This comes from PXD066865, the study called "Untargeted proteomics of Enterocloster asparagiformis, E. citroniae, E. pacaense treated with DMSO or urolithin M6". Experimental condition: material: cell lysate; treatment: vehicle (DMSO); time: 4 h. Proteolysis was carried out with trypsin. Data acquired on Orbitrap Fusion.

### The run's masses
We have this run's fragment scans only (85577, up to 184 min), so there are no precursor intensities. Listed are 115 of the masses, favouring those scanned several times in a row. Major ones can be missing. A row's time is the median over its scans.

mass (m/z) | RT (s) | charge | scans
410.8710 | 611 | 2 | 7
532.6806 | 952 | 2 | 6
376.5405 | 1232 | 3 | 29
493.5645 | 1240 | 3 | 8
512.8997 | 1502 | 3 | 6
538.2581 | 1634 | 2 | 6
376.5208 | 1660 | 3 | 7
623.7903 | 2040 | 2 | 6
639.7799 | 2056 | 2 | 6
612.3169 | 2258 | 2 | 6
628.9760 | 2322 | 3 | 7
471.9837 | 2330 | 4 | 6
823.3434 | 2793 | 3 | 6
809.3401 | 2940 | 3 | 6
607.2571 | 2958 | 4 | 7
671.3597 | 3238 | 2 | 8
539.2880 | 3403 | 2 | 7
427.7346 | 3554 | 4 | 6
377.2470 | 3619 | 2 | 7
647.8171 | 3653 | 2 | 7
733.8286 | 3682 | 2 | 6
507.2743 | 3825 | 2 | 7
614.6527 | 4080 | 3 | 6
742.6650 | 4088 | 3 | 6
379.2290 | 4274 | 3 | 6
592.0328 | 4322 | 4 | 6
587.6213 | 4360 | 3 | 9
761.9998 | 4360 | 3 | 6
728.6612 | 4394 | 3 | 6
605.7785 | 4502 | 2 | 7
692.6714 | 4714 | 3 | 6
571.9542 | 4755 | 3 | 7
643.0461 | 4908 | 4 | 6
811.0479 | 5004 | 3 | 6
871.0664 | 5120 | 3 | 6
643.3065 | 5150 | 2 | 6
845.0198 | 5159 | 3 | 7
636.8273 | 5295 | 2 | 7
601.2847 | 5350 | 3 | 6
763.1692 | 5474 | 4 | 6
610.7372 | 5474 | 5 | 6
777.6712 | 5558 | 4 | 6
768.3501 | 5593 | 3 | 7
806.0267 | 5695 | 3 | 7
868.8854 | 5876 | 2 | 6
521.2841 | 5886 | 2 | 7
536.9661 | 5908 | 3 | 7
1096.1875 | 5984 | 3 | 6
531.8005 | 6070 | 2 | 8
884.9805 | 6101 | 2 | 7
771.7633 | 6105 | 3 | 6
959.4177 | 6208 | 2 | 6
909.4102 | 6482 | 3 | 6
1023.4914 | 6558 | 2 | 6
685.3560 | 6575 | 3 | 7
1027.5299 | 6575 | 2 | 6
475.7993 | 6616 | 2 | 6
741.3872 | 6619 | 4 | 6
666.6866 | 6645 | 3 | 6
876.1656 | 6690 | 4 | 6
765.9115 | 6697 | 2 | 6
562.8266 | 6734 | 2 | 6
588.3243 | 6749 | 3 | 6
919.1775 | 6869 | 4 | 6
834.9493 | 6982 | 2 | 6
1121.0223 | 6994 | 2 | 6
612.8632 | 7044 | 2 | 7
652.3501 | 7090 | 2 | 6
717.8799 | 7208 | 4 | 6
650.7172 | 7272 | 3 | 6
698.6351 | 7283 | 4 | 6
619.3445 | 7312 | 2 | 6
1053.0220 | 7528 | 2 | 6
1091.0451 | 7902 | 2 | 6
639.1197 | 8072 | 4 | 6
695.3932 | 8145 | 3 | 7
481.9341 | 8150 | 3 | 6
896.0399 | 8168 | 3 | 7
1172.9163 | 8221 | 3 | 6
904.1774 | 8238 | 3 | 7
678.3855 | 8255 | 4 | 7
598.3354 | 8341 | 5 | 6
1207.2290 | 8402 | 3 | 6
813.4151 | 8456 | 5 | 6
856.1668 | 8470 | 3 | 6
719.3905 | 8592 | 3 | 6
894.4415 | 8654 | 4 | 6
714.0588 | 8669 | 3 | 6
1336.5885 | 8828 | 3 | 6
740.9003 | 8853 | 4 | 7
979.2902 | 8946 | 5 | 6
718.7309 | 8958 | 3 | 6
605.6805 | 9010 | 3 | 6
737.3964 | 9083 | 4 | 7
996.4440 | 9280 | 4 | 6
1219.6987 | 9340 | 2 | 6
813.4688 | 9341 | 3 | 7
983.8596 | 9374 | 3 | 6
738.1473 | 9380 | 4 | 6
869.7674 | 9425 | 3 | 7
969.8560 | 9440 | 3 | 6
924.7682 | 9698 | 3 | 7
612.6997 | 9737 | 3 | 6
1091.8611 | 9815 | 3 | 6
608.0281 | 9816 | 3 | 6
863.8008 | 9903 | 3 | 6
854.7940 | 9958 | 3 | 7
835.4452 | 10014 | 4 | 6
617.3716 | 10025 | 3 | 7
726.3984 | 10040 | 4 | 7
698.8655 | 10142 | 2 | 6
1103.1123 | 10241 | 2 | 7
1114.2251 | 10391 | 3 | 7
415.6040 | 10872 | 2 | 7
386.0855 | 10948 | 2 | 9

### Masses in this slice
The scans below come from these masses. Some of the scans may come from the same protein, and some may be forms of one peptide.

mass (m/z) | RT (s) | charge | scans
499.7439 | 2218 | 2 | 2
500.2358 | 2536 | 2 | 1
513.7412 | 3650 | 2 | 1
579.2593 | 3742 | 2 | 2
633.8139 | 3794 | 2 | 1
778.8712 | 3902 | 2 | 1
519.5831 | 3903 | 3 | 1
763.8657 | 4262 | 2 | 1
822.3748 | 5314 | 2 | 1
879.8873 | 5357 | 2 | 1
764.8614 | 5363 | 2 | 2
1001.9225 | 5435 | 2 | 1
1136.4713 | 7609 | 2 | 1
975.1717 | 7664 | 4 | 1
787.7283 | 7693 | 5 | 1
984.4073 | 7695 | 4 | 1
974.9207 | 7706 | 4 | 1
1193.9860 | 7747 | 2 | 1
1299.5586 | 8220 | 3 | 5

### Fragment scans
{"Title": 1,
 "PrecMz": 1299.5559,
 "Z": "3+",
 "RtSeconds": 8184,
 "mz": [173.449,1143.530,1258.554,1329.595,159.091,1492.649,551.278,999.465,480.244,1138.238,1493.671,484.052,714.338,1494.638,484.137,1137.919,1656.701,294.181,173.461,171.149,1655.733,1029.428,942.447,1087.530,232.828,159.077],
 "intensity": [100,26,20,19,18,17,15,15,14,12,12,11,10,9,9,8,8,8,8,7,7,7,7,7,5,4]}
Call: VVSAEYLNDEKFDDDEDAWYYADGSGDLYAGEFK (confidence 90%)
Protein: Glucan-binding YG repeat protein (ABID13_002364, A0ABV2FXG7, Enterocloster citroniae)
What each peak is: 294.18 -> y2, 480.24 -> y4, 551.28 -> y5, 714.34 -> y6, 942.45 -> y8, 999.47 -> y9, 1143.53 -> y11, 1258.55 -> y12, 1329.60 -> y13, 1492.65 -> y14, 1655.73 -> y15, 1493.67 -> b13-17, 171.15 -> a2, 159.08 -> int SA, 159.09 -> imm(W)

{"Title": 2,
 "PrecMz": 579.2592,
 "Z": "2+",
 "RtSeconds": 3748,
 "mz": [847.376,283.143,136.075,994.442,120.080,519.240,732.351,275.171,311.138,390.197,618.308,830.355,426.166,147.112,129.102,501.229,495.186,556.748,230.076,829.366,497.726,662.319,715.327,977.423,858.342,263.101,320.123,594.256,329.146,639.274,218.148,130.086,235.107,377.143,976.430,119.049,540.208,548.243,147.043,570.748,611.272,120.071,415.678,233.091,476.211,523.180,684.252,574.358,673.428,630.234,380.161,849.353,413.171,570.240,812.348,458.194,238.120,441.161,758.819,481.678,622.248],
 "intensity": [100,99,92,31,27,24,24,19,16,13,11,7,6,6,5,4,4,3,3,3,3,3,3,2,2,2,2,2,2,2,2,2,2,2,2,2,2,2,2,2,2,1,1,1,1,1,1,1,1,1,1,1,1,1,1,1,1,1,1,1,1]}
Call: YFN(deam)NVEDGAK (confidence 99%)
Protein: Glucan-binding YG repeat protein (ABID13_002364, A0ABV2FXG7, Enterocloster citroniae)
What each peak is: 147.11 -> y1, 218.15 -> y2, 275.17 -> y3, 390.20 -> y4, 519.24 -> y5, 618.31 -> y6, 732.35 -> y7, 847.38 -> y8, 994.44 -> y9, 497.73 -> y9^2, 311.14 -> b2, 426.17 -> b3, 540.21 -> b4, 639.27 -> b5, 129.10 -> y1-18, 130.09 -> y1-17, 501.23 -> y5-18, 715.33 -> y7-17, 829.37 -> y8-18, 830.36 -> y8-17, 415.68 -> y8-17^2, 976.43 -> y9-18, 977.42 -> y9-17, 523.18 -> b4-17, 622.25 -> b5-17, 283.14 -> a2, 570.75 -> precursor-17^2, 230.08 -> int N(deam)N, 235.11 -> int FN(deam)-28, 263.10 -> int FN(deam), 329.15 -> int N(deam)NV, 377.14 -> int FN(deam)N, 476.21 -> int FN(deam)NV, 120.08 -> imm(F), 136.08 -> imm(Y)

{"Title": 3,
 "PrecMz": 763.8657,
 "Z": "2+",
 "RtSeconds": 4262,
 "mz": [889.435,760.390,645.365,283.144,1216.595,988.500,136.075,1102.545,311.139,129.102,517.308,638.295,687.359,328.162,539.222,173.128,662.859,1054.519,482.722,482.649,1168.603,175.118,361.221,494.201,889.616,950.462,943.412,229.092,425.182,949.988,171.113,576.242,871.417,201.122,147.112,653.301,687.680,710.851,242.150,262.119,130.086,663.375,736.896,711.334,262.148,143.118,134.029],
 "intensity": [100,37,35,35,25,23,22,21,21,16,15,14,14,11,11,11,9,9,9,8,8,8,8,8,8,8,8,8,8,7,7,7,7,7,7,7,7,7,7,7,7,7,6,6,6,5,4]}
Call: YFNNVEDGAK(fo)VSR (confidence 85%)
Protein: Glucan-binding YG repeat protein (ABID13_002364, A0ABV2FXG7, Enterocloster citroniae)
What each peak is: 175.12 -> y1, 262.15 -> y2, 361.22 -> y3, 517.31 -> y4, 645.37 -> y6, 760.39 -> y7, 889.44 -> y8, 988.50 -> y9, 1102.55 -> y10, 1216.60 -> y11, 311.14 -> b2, 425.18 -> b3, 539.22 -> b4, 638.30 -> b5, 871.42 -> y8-18, 283.14 -> a2, 229.09 -> int NN, 262.12 -> int FN, 328.16 -> int NNV, 136.08 -> imm(Y)

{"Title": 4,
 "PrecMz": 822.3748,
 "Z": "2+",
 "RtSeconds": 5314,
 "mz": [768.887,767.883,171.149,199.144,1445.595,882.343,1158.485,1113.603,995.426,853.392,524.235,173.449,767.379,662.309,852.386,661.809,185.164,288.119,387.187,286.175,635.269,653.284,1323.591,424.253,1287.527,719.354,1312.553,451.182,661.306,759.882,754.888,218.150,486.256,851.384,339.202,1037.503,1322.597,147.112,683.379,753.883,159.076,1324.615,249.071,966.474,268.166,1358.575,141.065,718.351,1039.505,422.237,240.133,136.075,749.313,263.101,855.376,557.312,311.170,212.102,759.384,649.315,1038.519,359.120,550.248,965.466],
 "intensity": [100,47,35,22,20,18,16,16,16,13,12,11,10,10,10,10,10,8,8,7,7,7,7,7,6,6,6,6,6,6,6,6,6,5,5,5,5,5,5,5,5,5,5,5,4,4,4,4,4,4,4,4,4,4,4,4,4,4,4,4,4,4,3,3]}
Call: VVSAEYLNDEKFDD (confidence 99%)
Protein: Glucan-binding YG repeat protein (ABID13_002364, A0ABV2FXG7, Enterocloster citroniae)
What each peak is: 249.07 -> y2, 524.24 -> y4, 653.28 -> y5, 882.34 -> y7, 995.43 -> y8, 1158.49 -> y9, 1287.53 -> y10, 1358.58 -> y11, 1445.60 -> y12, 199.14 -> b2, 286.18 -> b3, 486.26 -> b5, 649.32 -> b6, 635.27 -> y5-18, 268.17 -> b3-18, 339.20 -> b4-18, 171.15 -> a2, 288.12 -> int SAE, 359.12 -> int NDE, 387.19 -> int VSAE, 451.18 -> int SAEY, 136.08 -> imm(Y)

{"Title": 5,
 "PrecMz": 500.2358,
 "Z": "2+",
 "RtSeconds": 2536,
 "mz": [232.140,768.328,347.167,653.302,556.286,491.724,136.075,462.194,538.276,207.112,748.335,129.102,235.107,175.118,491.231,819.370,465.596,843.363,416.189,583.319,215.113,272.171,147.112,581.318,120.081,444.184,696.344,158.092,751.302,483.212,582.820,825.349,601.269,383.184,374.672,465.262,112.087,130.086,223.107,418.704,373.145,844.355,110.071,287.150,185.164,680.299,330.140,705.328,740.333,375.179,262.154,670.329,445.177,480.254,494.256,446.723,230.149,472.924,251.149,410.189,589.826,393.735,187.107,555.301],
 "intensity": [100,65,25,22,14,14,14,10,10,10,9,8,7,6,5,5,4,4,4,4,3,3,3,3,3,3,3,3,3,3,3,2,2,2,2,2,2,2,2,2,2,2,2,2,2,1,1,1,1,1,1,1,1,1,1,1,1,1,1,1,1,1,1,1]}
Call: YAFRDDGR (confidence 99%)
Protein: Glucan-binding YG repeat protein (ABID13_002364, A0ABV2FXG7, Enterocloster citroniae) (or a close relative)
What each peak is: 175.12 -> y1, 232.14 -> y2, 347.17 -> y3, 462.19 -> y4, 383.18 -> y6^2, 418.70 -> y7^2, 235.11 -> b2, 538.28 -> b4, 653.30 -> b5, 768.33 -> b6, 825.35 -> b7, 158.09 -> y1-17, 215.11 -> y2-17, 330.14 -> y3-17, 444.18 -> y4-18, 601.27 -> y5-17, 748.34 -> y6-17, 374.67 -> y6-17^2, 819.37 -> y7-17, 410.19 -> y7-17^2, 751.30 -> b6-17, 207.11 -> a2, 740.33 -> a6, 491.23 -> precursor-18^2, 491.72 -> precursor-17^2, 112.09 -> imm(R-17), 120.08 -> imm(F), 136.08 -> imm(Y)

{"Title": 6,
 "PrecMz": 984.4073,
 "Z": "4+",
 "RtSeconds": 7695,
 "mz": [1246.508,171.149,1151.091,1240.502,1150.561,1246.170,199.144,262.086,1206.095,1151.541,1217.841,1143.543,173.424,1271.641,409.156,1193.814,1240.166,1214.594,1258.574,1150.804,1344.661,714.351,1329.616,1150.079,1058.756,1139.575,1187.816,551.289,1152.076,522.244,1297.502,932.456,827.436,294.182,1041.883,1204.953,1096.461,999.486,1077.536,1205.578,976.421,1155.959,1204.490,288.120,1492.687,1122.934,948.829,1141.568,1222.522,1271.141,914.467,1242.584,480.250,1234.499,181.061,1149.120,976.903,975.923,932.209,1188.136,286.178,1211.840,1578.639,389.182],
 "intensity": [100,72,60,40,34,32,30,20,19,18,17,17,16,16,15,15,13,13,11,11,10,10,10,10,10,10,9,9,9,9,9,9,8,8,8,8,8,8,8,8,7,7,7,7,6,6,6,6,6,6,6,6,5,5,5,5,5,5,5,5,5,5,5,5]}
Call: VVSAEYLNDEKFDDDEDAWYYADGSGDLYAGEFK + a calcium ion in place of two protons (+37.947 Da) (site open) (confidence 40%)
Protein: Glucan-binding YG repeat protein (ABID13_002364, A0ABV2FXG7, Enterocloster citroniae), if the peptide is right
What each peak is: 294.18 -> y2, 480.25 -> y4, 551.29 -> y5, 714.35 -> y6, 827.44 -> y7, 999.49 -> y9, 1143.54 -> y11, 1258.57 -> y12, 1329.62 -> y13, 1492.69 -> y14, 1246.17 -> y32^3, 199.14 -> b2, 286.18 -> b3, 171.15 -> a2, 288.12 -> int SAE, 1246.51 -> y32^3 13C

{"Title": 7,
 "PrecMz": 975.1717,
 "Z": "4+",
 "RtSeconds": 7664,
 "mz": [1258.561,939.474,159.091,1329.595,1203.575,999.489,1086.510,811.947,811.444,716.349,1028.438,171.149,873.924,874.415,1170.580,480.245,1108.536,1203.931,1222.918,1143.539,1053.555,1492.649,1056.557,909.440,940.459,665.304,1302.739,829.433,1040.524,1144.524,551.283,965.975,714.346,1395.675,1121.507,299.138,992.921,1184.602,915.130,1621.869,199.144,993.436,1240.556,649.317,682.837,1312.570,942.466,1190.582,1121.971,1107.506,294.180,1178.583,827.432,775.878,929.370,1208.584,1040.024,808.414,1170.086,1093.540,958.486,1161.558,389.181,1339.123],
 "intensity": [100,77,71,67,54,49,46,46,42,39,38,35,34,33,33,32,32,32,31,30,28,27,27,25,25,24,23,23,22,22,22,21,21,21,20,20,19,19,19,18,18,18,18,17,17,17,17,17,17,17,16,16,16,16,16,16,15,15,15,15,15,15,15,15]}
Call: VVSAEYLNDEKFDDDEDAWYYADGSGDLYAGEFK as its M+1 isotope (confidence 99%)
Protein: Glucan-binding YG repeat protein (ABID13_002364, A0ABV2FXG7, Enterocloster citroniae)
What each peak is: 294.18 -> y2, 480.25 -> y4, 551.28 -> y5, 714.35 -> y6, 827.43 -> y7, 942.47 -> y8, 999.49 -> y9, 1086.51 -> y10, 1143.54 -> y11, 1258.56 -> y12, 1329.60 -> y13, 665.30 -> y13^2, 1492.65 -> y14, 199.14 -> b2, 649.32 -> b6, 1395.68 -> b12, 992.92 -> b17^2, 1028.44 -> b18^2, 1240.56 -> y12-18, 1312.57 -> y13-17, 171.15 -> a2, 159.09 -> imm(W)

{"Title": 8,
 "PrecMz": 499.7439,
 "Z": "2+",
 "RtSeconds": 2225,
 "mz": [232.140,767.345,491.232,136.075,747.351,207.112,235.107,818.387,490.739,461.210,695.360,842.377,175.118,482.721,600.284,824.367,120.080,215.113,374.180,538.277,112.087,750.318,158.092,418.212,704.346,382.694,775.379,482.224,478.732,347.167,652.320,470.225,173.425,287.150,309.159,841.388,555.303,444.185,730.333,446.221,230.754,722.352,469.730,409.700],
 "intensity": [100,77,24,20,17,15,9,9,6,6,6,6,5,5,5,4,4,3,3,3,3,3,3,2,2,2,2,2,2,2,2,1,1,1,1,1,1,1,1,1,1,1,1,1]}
Call: YAFRNDGR (confidence 99%)
Protein: Glucan-binding YG repeat protein (ABID13_002364, A0ABV2FXG7, Enterocloster citroniae)
What each peak is: 175.12 -> y1, 232.14 -> y2, 347.17 -> y3, 461.21 -> y4, 309.16 -> y5^2, 382.69 -> y6^2, 418.21 -> y7^2, 235.11 -> b2, 538.28 -> b4, 652.32 -> b5, 767.35 -> b6, 824.37 -> b7, 158.09 -> y1-17, 215.11 -> y2-17, 444.19 -> y4-17, 600.28 -> y5-17, 747.35 -> y6-17, 374.18 -> y6-17^2, 818.39 -> y7-17, 409.70 -> y7-17^2, 750.32 -> b6-17, 207.11 -> a2, 490.74 -> precursor-18^2, 491.23 -> precursor-17^2, 112.09 -> imm(R-17), 120.08 -> imm(F), 136.08 -> imm(Y)

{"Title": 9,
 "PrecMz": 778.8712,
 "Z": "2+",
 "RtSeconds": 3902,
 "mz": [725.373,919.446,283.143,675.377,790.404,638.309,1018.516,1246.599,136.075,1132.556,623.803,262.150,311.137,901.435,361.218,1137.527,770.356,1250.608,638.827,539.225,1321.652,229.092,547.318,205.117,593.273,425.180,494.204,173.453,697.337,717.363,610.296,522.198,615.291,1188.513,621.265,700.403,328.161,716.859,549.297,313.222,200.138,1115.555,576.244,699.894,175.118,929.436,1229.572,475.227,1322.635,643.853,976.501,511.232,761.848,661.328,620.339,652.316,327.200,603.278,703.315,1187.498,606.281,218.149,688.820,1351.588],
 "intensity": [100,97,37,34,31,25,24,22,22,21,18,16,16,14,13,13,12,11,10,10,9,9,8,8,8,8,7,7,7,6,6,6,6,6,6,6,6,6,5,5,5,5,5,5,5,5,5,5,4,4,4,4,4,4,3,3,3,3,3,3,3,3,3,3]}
Relative to scan 3, the neutral mass is about 30.01 Da heavier. Shared peaks include that scan's b2, b3, b4, y1, y2 and y3. Shifted by that mass: scan 3's y4 to 547.32, y6 to 675.38, y7 to 790.40, y8 to 919.45, y9 to 1018.52.
Call: YFNNVEDGAK(cm)VSR (confidence 75%)
Protein: Glucan-binding YG repeat protein (ABID13_002364, A0ABV2FXG7, Enterocloster citroniae), if the peptide is right
What each peak is: 175.12 -> y1, 262.15 -> y2, 361.22 -> y3, 547.32 -> y4, 675.38 -> y6, 790.40 -> y7, 919.45 -> y8, 1018.52 -> y9, 1132.56 -> y10, 1246.60 -> y11, 623.80 -> y11^2, 697.34 -> y12^2, 311.14 -> b2, 425.18 -> b3, 539.23 -> b4, 901.44 -> y8-18, 1229.57 -> y11-17, 615.29 -> y11-17^2, 688.82 -> y12-17^2, 522.20 -> b4-17, 621.27 -> b5-17, 283.14 -> a2, 511.23 -> a4, 770.36 -> precursor-17^2, 229.09 -> int NN, 328.16 -> int NNV, 475.23 -> int FNNV, 136.08 -> imm(Y)

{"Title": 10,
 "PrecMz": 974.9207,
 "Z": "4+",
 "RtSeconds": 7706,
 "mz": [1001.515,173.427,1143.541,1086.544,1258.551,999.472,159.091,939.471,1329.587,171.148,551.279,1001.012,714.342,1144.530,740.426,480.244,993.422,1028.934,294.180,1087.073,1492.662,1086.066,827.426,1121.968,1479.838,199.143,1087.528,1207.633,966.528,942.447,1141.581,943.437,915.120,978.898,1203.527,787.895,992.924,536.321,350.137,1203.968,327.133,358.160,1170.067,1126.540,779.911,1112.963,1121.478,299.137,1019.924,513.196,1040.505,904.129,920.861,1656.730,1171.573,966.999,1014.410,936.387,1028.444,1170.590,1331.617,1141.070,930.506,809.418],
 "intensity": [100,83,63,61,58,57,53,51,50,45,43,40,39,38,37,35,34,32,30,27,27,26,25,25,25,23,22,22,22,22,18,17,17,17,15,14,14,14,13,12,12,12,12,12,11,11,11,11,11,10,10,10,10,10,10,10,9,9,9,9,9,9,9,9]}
Same neutral mass as scan 1, at another charge, but 8 min earlier. Recurring here: that scan's y4, y5, y6, y8, y9, y12, y13 and y14.
Call: VVSAEYLNDEKFDDDEDAWYYADGSGDLYAGEFK (confidence 90%)
Protein: Glucan-binding YG repeat protein (ABID13_002364, A0ABV2FXG7, Enterocloster citroniae)
What each peak is: 294.18 -> y2, 480.24 -> y4, 551.28 -> y5, 714.34 -> y6, 827.43 -> y7, 942.45 -> y8, 999.47 -> y9, 1258.55 -> y12, 1329.59 -> y13, 1492.66 -> y14, 199.14 -> b2, 992.92 -> b17^2, 1028.44 -> b18^2, 1121.48 -> b19^2, 809.42 -> y7-18, 1019.92 -> b18-17^2, 1112.96 -> b19-17^2, 171.15 -> a2, 513.20 -> int YYAD, 159.09 -> imm(W)

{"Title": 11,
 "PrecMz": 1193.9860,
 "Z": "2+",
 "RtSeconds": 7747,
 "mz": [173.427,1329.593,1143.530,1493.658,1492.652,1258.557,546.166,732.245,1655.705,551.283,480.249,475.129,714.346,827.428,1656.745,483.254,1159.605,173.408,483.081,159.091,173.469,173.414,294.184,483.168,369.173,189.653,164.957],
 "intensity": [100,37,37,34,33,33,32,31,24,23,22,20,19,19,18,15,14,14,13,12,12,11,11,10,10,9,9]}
Relative to scan 1, the neutral mass is about 1509.69 Da lighter. Recurring here: that scan's y4, y5, y6, y11, y12, y13, y14 and y15.
Call: DDEDAWYYADGSGDLYAGEFK (confidence 99%)
Protein: Glucan-binding YG repeat protein (ABID13_002364, A0ABV2FXG7, Enterocloster citroniae)
What each peak is: 294.18 -> y2, 480.25 -> y4, 551.28 -> y5, 714.35 -> y6, 827.43 -> y7, 1143.53 -> y11, 1258.56 -> y12, 1329.59 -> y13, 1492.65 -> y14, 1655.71 -> y15, 475.13 -> b4, 546.17 -> b5, 732.25 -> b6, 159.09 -> imm(W), 1493.66 -> y14 13C

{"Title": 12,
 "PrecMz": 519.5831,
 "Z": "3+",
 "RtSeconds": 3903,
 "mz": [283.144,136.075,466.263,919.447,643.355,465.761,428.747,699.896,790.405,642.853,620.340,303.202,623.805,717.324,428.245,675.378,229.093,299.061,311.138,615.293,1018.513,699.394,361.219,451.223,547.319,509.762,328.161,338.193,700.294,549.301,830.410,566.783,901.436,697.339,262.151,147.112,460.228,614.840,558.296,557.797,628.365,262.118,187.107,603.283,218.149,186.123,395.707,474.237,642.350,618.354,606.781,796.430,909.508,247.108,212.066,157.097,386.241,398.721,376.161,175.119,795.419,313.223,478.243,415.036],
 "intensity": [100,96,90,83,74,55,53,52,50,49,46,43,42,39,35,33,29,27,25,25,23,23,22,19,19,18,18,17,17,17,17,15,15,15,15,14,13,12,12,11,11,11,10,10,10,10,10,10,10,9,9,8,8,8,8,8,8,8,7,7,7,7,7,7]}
Relative to scan 3, the neutral mass is about 30.01 Da heavier. The peaks in common include scan 3's b2, y1, y2 and y3. Shifted by that mass: that scan's y4 to 547.32, y6 to 675.38, y7 to 790.41, y8 to 919.45, y9 to 1018.51.
Call: YFNNVEDGAK(cm)VSR (confidence 75%)
Protein: Glucan-binding YG repeat protein (ABID13_002364, A0ABV2FXG7, Enterocloster citroniae), if the peptide is right
What each peak is: 175.12 -> y1, 262.15 -> y2, 361.22 -> y3, 547.32 -> y4, 618.35 -> y5, 675.38 -> y6, 338.19 -> y6^2, 790.41 -> y7, 395.71 -> y7^2, 919.45 -> y8, 460.23 -> y8^2, 1018.51 -> y9, 509.76 -> y9^2, 566.78 -> y10^2, 623.81 -> y11^2, 697.34 -> y12^2, 311.14 -> b2, 901.44 -> y8-18, 451.22 -> y8-18^2, 615.29 -> y11-17^2, 283.14 -> a2, 187.11 -> int VS, 229.09 -> int NN, 262.12 -> int FN, 328.16 -> int NNV, 376.16 -> int FNN, 136.08 -> imm(Y)

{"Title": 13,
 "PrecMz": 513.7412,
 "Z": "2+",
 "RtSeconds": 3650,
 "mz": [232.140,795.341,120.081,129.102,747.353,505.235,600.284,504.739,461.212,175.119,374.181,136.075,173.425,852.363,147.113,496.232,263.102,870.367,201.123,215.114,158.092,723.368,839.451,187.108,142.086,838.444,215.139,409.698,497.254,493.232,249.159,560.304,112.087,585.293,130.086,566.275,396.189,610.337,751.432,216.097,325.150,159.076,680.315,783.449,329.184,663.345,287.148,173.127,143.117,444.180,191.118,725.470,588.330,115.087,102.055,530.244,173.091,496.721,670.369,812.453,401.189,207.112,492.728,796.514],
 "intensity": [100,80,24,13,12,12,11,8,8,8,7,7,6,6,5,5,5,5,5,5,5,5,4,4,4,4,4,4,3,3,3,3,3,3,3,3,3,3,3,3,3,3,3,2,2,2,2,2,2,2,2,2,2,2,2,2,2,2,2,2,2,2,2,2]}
Against scan 8, this peptide measures about 27.99 Da heavier. Recurring here: scan 8's y1, y2 and y4. Moved by the same mass: scan 8's b2 to 263.10, b4 to 566.28, b5 to 680.32, b6 to 795.34, b7 to 852.36.
Call: (fo)-YAFRNDGR (confidence 85%)
Protein: Glucan-binding YG repeat protein (ABID13_002364, A0ABV2FXG7, Enterocloster citroniae)
What each peak is: 175.12 -> y1, 232.14 -> y2, 461.21 -> y4, 263.10 -> b2, 566.28 -> b4, 680.32 -> b5, 795.34 -> b6, 852.36 -> b7, 158.09 -> y1-17, 215.11 -> y2-17, 444.18 -> y4-17, 600.28 -> y5-17, 747.35 -> y6-17, 374.18 -> y6-17^2, 409.70 -> y7-17^2, 504.74 -> precursor-18^2, 112.09 -> imm(R-17), 120.08 -> imm(F), 136.08 -> imm(Y)

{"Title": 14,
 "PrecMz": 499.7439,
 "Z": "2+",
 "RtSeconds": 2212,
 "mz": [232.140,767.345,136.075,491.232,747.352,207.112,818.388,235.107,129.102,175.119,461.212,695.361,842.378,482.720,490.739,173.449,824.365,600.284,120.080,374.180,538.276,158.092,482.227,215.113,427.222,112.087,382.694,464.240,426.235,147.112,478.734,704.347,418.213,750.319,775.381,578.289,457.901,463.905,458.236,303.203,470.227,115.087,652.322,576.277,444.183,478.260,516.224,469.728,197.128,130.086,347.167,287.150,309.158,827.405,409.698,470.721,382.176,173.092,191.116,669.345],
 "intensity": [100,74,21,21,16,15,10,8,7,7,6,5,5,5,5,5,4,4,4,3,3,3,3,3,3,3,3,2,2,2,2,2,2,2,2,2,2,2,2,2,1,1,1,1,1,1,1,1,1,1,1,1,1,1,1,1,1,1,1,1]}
Same precursor as scan 8 and at about the same time. Recurring here: scan 8's b7, y1, y2, y3, y4, y5^2, y6^2 and y7^2.
Call: YAFRNDGR (confidence 99%)
Protein: Glucan-binding YG repeat protein (ABID13_002364, A0ABV2FXG7, Enterocloster citroniae)
What each peak is: 175.12 -> y1, 232.14 -> y2, 347.17 -> y3, 461.21 -> y4, 309.16 -> y5^2, 382.69 -> y6^2, 418.21 -> y7^2, 235.11 -> b2, 382.18 -> b3, 538.28 -> b4, 652.32 -> b5, 767.35 -> b6, 824.37 -> b7, 158.09 -> y1-17, 215.11 -> y2-17, 444.18 -> y4-17, 600.28 -> y5-17, 747.35 -> y6-17, 374.18 -> y6-17^2, 818.39 -> y7-17, 409.70 -> y7-17^2, 750.32 -> b6-17, 207.11 -> a2, 490.74 -> precursor-18^2, 491.23 -> precursor-17^2, 112.09 -> imm(R-17), 120.08 -> imm(F), 136.08 -> imm(Y)

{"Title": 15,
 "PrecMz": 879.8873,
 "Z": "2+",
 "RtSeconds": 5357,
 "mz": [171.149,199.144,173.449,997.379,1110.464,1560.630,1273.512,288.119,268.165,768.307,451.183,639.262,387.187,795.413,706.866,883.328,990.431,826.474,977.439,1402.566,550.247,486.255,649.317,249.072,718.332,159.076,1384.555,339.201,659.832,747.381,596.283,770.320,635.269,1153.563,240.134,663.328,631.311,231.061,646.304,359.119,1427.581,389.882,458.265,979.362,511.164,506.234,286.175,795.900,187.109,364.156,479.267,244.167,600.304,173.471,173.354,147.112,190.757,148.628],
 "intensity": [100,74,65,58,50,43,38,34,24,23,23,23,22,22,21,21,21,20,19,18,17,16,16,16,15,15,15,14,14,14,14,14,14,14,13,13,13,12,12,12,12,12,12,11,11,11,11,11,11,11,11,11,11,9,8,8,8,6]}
Against scan 4, the neutral mass is about 115.02 Da heavier. The peaks in common include scan 4's b2, b3, b5, b6 and y2. Shifted by that mass: that scan's y4 to 639.26 (y5 here), y5 to 768.31 (y6 here), y7 to 997.38 (y8 here), y8 to 1110.46 (y9 here), y9 to 1273.51 (y10 here).
Call: VVSAEYLNDEKFDDD (confidence 99%)
Protein: Glucan-binding YG repeat protein (ABID13_002364, A0ABV2FXG7, Enterocloster citroniae)
What each peak is: 249.07 -> y2, 511.16 -> y4, 639.26 -> y5, 768.31 -> y6, 883.33 -> y7, 997.38 -> y8, 1110.46 -> y9, 1273.51 -> y10, 1402.57 -> y11, 1560.63 -> y13, 199.14 -> b2, 286.18 -> b3, 486.26 -> b5, 649.32 -> b6, 231.06 -> y2-18, 979.36 -> y8-18, 1384.56 -> y11-18, 268.17 -> b3-18, 339.20 -> b4-18, 631.31 -> b6-18, 171.15 -> a2, 159.08 -> int SA, 187.11 -> int VS, 288.12 -> int SAE, 359.12 -> int NDE, 387.19 -> int VSAE, 451.18 -> int SAEY

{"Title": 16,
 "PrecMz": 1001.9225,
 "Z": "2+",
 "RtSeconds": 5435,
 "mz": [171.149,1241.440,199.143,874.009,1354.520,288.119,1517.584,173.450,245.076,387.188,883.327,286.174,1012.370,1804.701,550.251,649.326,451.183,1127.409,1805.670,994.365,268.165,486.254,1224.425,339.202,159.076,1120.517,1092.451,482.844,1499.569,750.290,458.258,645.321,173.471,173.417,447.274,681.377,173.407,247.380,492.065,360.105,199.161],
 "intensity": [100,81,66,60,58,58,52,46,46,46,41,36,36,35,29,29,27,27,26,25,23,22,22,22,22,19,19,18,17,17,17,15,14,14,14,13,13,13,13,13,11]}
Relative to scan 15, the neutral mass is about 244.07 Da heavier. Shared peaks include that scan's b2, b3, b5 and b6. Moved by the same mass: scan 15's y5 to 883.33 (y7 here), y6 to 1012.37 (y8 here), y7 to 1127.41 (y9 here), y8 to 1241.44 (y10 here), y9 to 1354.52 (y11 here).
Call: VVSAEYLNDEKFDDDED (confidence 99%)
Protein: Glucan-binding YG repeat protein (ABID13_002364, A0ABV2FXG7, Enterocloster citroniae)
What each peak is: 883.33 -> y7, 1012.37 -> y8, 1127.41 -> y9, 1241.44 -> y10, 1354.52 -> y11, 1517.58 -> y12, 1804.70 -> y15, 199.14 -> b2, 286.17 -> b3, 486.25 -> b5, 649.33 -> b6, 1120.52 -> b10, 245.08 -> y2-18, 360.11 -> y3-18, 994.37 -> y8-18, 1224.43 -> y10-17, 1499.57 -> y12-18, 750.29 -> y12-18^2, 268.17 -> b3-18, 339.20 -> b4-18, 171.15 -> a2, 458.26 -> a5, 159.08 -> int SA, 288.12 -> int SAE, 387.19 -> int VSAE, 451.18 -> int SAEY

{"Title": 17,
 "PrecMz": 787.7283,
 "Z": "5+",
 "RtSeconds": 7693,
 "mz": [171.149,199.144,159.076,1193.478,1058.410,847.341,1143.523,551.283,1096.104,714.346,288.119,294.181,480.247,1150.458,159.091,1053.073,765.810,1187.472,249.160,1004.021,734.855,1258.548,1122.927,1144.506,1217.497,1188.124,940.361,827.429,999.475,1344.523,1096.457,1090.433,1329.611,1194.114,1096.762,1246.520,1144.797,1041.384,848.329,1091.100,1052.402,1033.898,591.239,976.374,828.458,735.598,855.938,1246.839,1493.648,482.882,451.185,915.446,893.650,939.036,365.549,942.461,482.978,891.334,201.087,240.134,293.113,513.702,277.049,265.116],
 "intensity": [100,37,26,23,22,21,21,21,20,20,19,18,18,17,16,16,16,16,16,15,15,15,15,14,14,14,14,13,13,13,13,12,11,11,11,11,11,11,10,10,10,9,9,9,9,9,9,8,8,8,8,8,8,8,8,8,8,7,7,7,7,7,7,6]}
Call: unknown

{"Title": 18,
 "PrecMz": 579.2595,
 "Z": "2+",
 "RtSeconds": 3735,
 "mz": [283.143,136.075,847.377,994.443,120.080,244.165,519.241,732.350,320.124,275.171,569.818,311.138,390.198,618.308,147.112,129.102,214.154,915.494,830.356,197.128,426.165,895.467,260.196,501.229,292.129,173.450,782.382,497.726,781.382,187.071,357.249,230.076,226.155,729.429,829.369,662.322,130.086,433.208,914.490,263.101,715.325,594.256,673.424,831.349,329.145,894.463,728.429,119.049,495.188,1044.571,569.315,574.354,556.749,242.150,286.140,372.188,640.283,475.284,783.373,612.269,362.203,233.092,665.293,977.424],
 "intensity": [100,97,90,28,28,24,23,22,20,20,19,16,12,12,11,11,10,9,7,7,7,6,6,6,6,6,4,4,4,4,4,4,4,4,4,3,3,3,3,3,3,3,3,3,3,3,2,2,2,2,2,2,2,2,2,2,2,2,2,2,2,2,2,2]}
The same precursor as scan 2 and at about the same time. Shared peaks include scan 2's y3, y4, y5, y6, y7, y8, y9 and y9^2.
Call: YFN(deam)NVEDGAK (confidence 99%)
Protein: Glucan-binding YG repeat protein (ABID13_002364, A0ABV2FXG7, Enterocloster citroniae)
What each peak is: 147.11 -> y1, 275.17 -> y3, 390.20 -> y4, 519.24 -> y5, 618.31 -> y6, 732.35 -> y7, 847.38 -> y8, 994.44 -> y9, 497.73 -> y9^2, 311.14 -> b2, 426.17 -> b3, 129.10 -> y1-18, 130.09 -> y1-17, 372.19 -> y4-18, 501.23 -> y5-18, 715.33 -> y7-17, 829.37 -> y8-18, 830.36 -> y8-17, 977.42 -> y9-17, 283.14 -> a2, 230.08 -> int N(deam)N, 263.10 -> int FN(deam), 329.15 -> int N(deam)NV, 120.08 -> imm(F), 136.08 -> imm(Y)

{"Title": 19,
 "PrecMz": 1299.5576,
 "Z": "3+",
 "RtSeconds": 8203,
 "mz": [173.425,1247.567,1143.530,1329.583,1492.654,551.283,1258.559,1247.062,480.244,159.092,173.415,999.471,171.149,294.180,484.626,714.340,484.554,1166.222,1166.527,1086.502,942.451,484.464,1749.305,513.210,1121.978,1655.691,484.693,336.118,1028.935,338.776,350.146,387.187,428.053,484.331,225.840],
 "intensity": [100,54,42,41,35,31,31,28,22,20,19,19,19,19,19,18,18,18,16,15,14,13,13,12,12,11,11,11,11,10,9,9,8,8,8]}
The same neutral mass as scan 10, in a different charge state, but 8 min later. The peaks in common include that scan's y4, y5, y6, y8, y9, y12, y13 and y14.
Call: VVSAEYLNDEKFDDDEDAWYYADGSGDLYAGEFK (confidence 90%)
Protein: Glucan-binding YG repeat protein (ABID13_002364, A0ABV2FXG7, Enterocloster citroniae)
What each peak is: 294.18 -> y2, 480.24 -> y4, 551.28 -> y5, 714.34 -> y6, 942.45 -> y8, 999.47 -> y9, 1086.50 -> y10, 1143.53 -> y11, 1258.56 -> y12, 1329.58 -> y13, 1492.65 -> y14, 1655.69 -> y15, 171.15 -> a2, 350.15 -> int WY, 387.19 -> int VSAE, 513.21 -> int WYY, 159.09 -> imm(W)

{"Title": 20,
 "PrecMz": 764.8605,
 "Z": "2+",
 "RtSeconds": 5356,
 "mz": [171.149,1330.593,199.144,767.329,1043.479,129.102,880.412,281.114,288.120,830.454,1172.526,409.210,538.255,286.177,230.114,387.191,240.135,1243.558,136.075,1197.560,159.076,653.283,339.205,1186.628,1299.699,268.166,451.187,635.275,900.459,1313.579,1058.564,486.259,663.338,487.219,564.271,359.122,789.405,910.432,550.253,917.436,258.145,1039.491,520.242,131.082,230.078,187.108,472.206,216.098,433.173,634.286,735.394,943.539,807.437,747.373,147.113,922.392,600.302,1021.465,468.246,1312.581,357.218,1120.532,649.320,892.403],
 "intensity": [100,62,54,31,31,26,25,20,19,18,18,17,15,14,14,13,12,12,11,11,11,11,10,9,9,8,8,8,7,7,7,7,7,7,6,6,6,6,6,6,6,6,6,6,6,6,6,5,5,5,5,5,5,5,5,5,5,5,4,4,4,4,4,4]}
Compared with scan 4, this peptide measures about 115.03 Da lighter. Recurring here: scan 4's b2, b3, b5 and b6. Moved by the same mass: scan 4's y4 to 409.21 (y3 here), y5 to 538.26 (y4 here), y7 to 767.33 (y6 here), y8 to 880.41 (y7 here), y9 to 1043.48 (y8 here).
Call: VVSAEYLNDEKFD (confidence 99%)
Protein: Glucan-binding YG repeat protein (ABID13_002364, A0ABV2FXG7, Enterocloster citroniae)
What each peak is: 281.11 -> y2, 409.21 -> y3, 538.26 -> y4, 653.28 -> y5, 767.33 -> y6, 880.41 -> y7, 1043.48 -> y8, 1172.53 -> y9, 1243.56 -> y10, 1330.59 -> y11, 199.14 -> b2, 286.18 -> b3, 357.22 -> b4, 486.26 -> b5, 649.32 -> b6, 1120.53 -> b10, 520.24 -> y4-18, 635.28 -> y5-18, 1312.58 -> y11-18, 1313.58 -> y11-17, 268.17 -> b3-18, 339.21 -> b4-18, 468.25 -> b5-18, 171.15 -> a2, 131.08 -> int SA-28, 159.08 -> int SA, 187.11 -> int VS, 230.08 -> int ND, 240.14 -> int EK-18, 258.15 -> int EK, 288.12 -> int SAE, 359.12 -> int NDE, 387.19 -> int VSAE, 451.19 -> int SAEY, 472.21 -> int LNDE, 487.22 -> int NDEK, 136.08 -> imm(Y)

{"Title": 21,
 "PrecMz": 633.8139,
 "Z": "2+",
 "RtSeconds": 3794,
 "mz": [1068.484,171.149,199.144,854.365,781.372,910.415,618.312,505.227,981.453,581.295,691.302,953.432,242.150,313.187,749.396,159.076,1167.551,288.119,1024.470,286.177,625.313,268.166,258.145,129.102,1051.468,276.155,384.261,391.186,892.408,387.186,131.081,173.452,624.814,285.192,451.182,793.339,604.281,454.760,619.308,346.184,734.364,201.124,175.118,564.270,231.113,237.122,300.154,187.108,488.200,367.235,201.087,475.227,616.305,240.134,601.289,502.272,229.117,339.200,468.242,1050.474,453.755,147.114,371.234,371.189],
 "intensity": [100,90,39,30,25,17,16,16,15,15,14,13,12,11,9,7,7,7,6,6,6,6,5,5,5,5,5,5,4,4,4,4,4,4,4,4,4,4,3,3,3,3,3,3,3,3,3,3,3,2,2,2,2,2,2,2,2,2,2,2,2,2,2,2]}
Relative to scan 20, this peptide measures about 262.09 Da lighter. The peaks in common include scan 20's b2 and b3. Moved by the same mass: that scan's y3 to 147.11 (y1 here), y4 to 276.16 (y2 here), y5 to 391.19 (y3 here), y6 to 505.23 (y4 here), y7 to 618.31 (y5 here).
Call: VVSAEYLNDEK (confidence 99%)
Protein: Glucan-binding YG repeat protein (ABID13_002364, A0ABV2FXG7, Enterocloster citroniae)
What each peak is: 147.11 -> y1, 276.16 -> y2, 391.19 -> y3, 505.23 -> y4, 618.31 -> y5, 781.37 -> y6, 910.42 -> y7, 981.45 -> y8, 1068.48 -> y9, 1167.55 -> y10, 199.14 -> b2, 286.18 -> b3, 129.10 -> y1-18, 258.15 -> y2-18, 488.20 -> y4-17, 601.29 -> y5-17, 892.41 -> y7-18, 1050.47 -> y9-18, 1051.47 -> y9-17, 268.17 -> b3-18, 339.20 -> b4-18, 468.24 -> b5-18, 171.15 -> a2, 624.81 -> precursor-18^2, 131.08 -> int SA-28, 159.08 -> int SA, 187.11 -> int VS, 201.09 -> int AE, 288.12 -> int SAE, 387.19 -> int VSAE, 451.18 -> int SAEY, 625.31 -> precursor-18^2 13C

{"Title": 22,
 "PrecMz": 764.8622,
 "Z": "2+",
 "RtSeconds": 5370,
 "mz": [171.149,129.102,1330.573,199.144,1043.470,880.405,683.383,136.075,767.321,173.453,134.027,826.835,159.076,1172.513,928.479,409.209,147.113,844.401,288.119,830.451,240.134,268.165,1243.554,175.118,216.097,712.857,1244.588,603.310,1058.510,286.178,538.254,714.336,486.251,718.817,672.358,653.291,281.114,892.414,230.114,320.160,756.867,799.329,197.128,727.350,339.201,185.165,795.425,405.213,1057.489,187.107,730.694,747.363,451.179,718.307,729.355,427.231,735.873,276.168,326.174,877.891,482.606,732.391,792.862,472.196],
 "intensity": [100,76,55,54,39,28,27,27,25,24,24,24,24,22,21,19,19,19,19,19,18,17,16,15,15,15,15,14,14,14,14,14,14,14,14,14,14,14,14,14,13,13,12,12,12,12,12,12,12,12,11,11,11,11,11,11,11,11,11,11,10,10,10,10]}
The same precursor as scan 20 and at about the same time. Recurring here: that scan's y3, y4, y6, y7, y8, y9, y10 and y11.
Call: VVSAEYLNDEKFD (confidence 99%)
Protein: Glucan-binding YG repeat protein (ABID13_002364, A0ABV2FXG7, Enterocloster citroniae)
What each peak is: 281.11 -> y2, 409.21 -> y3, 538.25 -> y4, 767.32 -> y6, 880.41 -> y7, 1043.47 -> y8, 1172.51 -> y9, 1243.55 -> y10, 1330.57 -> y11, 199.14 -> b2, 286.18 -> b3, 486.25 -> b5, 268.17 -> b3-18, 339.20 -> b4-18, 171.15 -> a2, 288.12 -> int SAE, 405.21 -> int EKF, 136.08 -> imm(Y)

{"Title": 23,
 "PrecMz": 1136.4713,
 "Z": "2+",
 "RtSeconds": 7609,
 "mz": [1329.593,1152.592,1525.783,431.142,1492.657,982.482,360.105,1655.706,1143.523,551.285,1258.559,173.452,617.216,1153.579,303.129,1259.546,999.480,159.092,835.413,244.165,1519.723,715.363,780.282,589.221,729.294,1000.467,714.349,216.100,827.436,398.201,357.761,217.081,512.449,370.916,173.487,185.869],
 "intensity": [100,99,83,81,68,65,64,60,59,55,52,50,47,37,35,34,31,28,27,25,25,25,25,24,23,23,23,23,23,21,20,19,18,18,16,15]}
Relative to scan 11, the neutral mass is about 115.03 Da lighter. The peaks in common include that scan's y5, y6, y7, y11, y12, y13, y14 and y15. Moved by the same mass: scan 11's b4 to 360.11 (b3 here), b5 to 431.14 (b4 here), b6 to 617.22 (b5 here).
Call: DEDAWYYADGSGDLYAGEFK (confidence 99%)
Protein: Glucan-binding YG repeat protein (ABID13_002364, A0ABV2FXG7, Enterocloster citroniae)
What each peak is: 551.29 -> y5, 714.35 -> y6, 827.44 -> y7, 999.48 -> y9, 1143.52 -> y11, 1258.56 -> y12, 1329.59 -> y13, 1492.66 -> y14, 1655.71 -> y15, 360.11 -> b3, 431.14 -> b4, 617.22 -> b5, 780.28 -> b6, 217.08 -> a2, 589.22 -> a5, 159.09 -> imm(W)

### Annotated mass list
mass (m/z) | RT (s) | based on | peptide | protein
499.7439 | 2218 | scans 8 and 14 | YAFRNDGR | Glucan-binding YG repeat protein (A0ABV2FXG7)
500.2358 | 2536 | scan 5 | YAFRDDGR | Glucan-binding YG repeat protein (A0ABV2FXG7) (or a close relative)
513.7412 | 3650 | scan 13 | (fo)-YAFRNDGR | Glucan-binding YG repeat protein (A0ABV2FXG7)
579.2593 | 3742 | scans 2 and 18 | YFN(deam)NVEDGAK | Glucan-binding YG repeat protein (A0ABV2FXG7)
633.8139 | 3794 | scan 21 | VVSAEYLNDEK | Glucan-binding YG repeat protein (A0ABV2FXG7)
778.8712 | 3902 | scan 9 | YFNNVEDGAK(cm)VSR (uncertain) | Glucan-binding YG repeat protein (A0ABV2FXG7), if the peptide is right
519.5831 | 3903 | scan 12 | YFNNVEDGAK(cm)VSR (uncertain) | Glucan-binding YG repeat protein (A0ABV2FXG7), if the peptide is right
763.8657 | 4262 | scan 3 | YFNNVEDGAK(fo)VSR | Glucan-binding YG repeat protein (A0ABV2FXG7)
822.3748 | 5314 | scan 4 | VVSAEYLNDEKFDD | Glucan-binding YG repeat protein (A0ABV2FXG7)
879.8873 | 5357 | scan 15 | VVSAEYLNDEKFDDD | Glucan-binding YG repeat protein (A0ABV2FXG7)
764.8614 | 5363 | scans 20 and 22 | VVSAEYLNDEKFD | Glucan-binding YG repeat protein (A0ABV2FXG7)
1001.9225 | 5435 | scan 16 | VVSAEYLNDEKFDDDED | Glucan-binding YG repeat protein (A0ABV2FXG7)
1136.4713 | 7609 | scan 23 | DEDAWYYADGSGDLYAGEFK | Glucan-binding YG repeat protein (A0ABV2FXG7)
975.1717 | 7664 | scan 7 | VVSAEYLNDEKFDDDEDAWYYADGSGDLYAGEFK as its M+1 isotope | Glucan-binding YG repeat protein (A0ABV2FXG7)
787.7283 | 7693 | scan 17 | unknown | -
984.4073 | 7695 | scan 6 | VVSAEYLNDEKFDDDEDAWYYADGSGDLYAGEFK plus a calcium ion in place of two protons (+37.947 Da), site not determined (only a guess) | Glucan-binding YG repeat protein (A0ABV2FXG7), if the peptide is right
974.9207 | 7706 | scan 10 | VVSAEYLNDEKFDDDEDAWYYADGSGDLYAGEFK | Glucan-binding YG repeat protein (A0ABV2FXG7)
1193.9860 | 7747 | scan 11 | DDEDAWYYADGSGDLYAGEFK | Glucan-binding YG repeat protein (A0ABV2FXG7)
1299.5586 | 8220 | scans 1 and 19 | VVSAEYLNDEKFDDDEDAWYYADGSGDLYAGEFK | Glucan-binding YG repeat protein (A0ABV2FXG7)

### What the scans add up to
- Scans 1, 2, 3, 4, 5, 7, 8, 10, 11, 13, 14, 15, 16, 18, 19, 20, 21, 22 and 23: 12 peptides of Glucan-binding YG repeat protein (ABID13_002364, A0ABV2FXG7, Enterocloster citroniae). These scans cover residues 295-307, 312-345 and 352-359 of its 583 residues. 1 of the peptides could also come from a close relative. Scans 6, 9 and 12 may belong here too.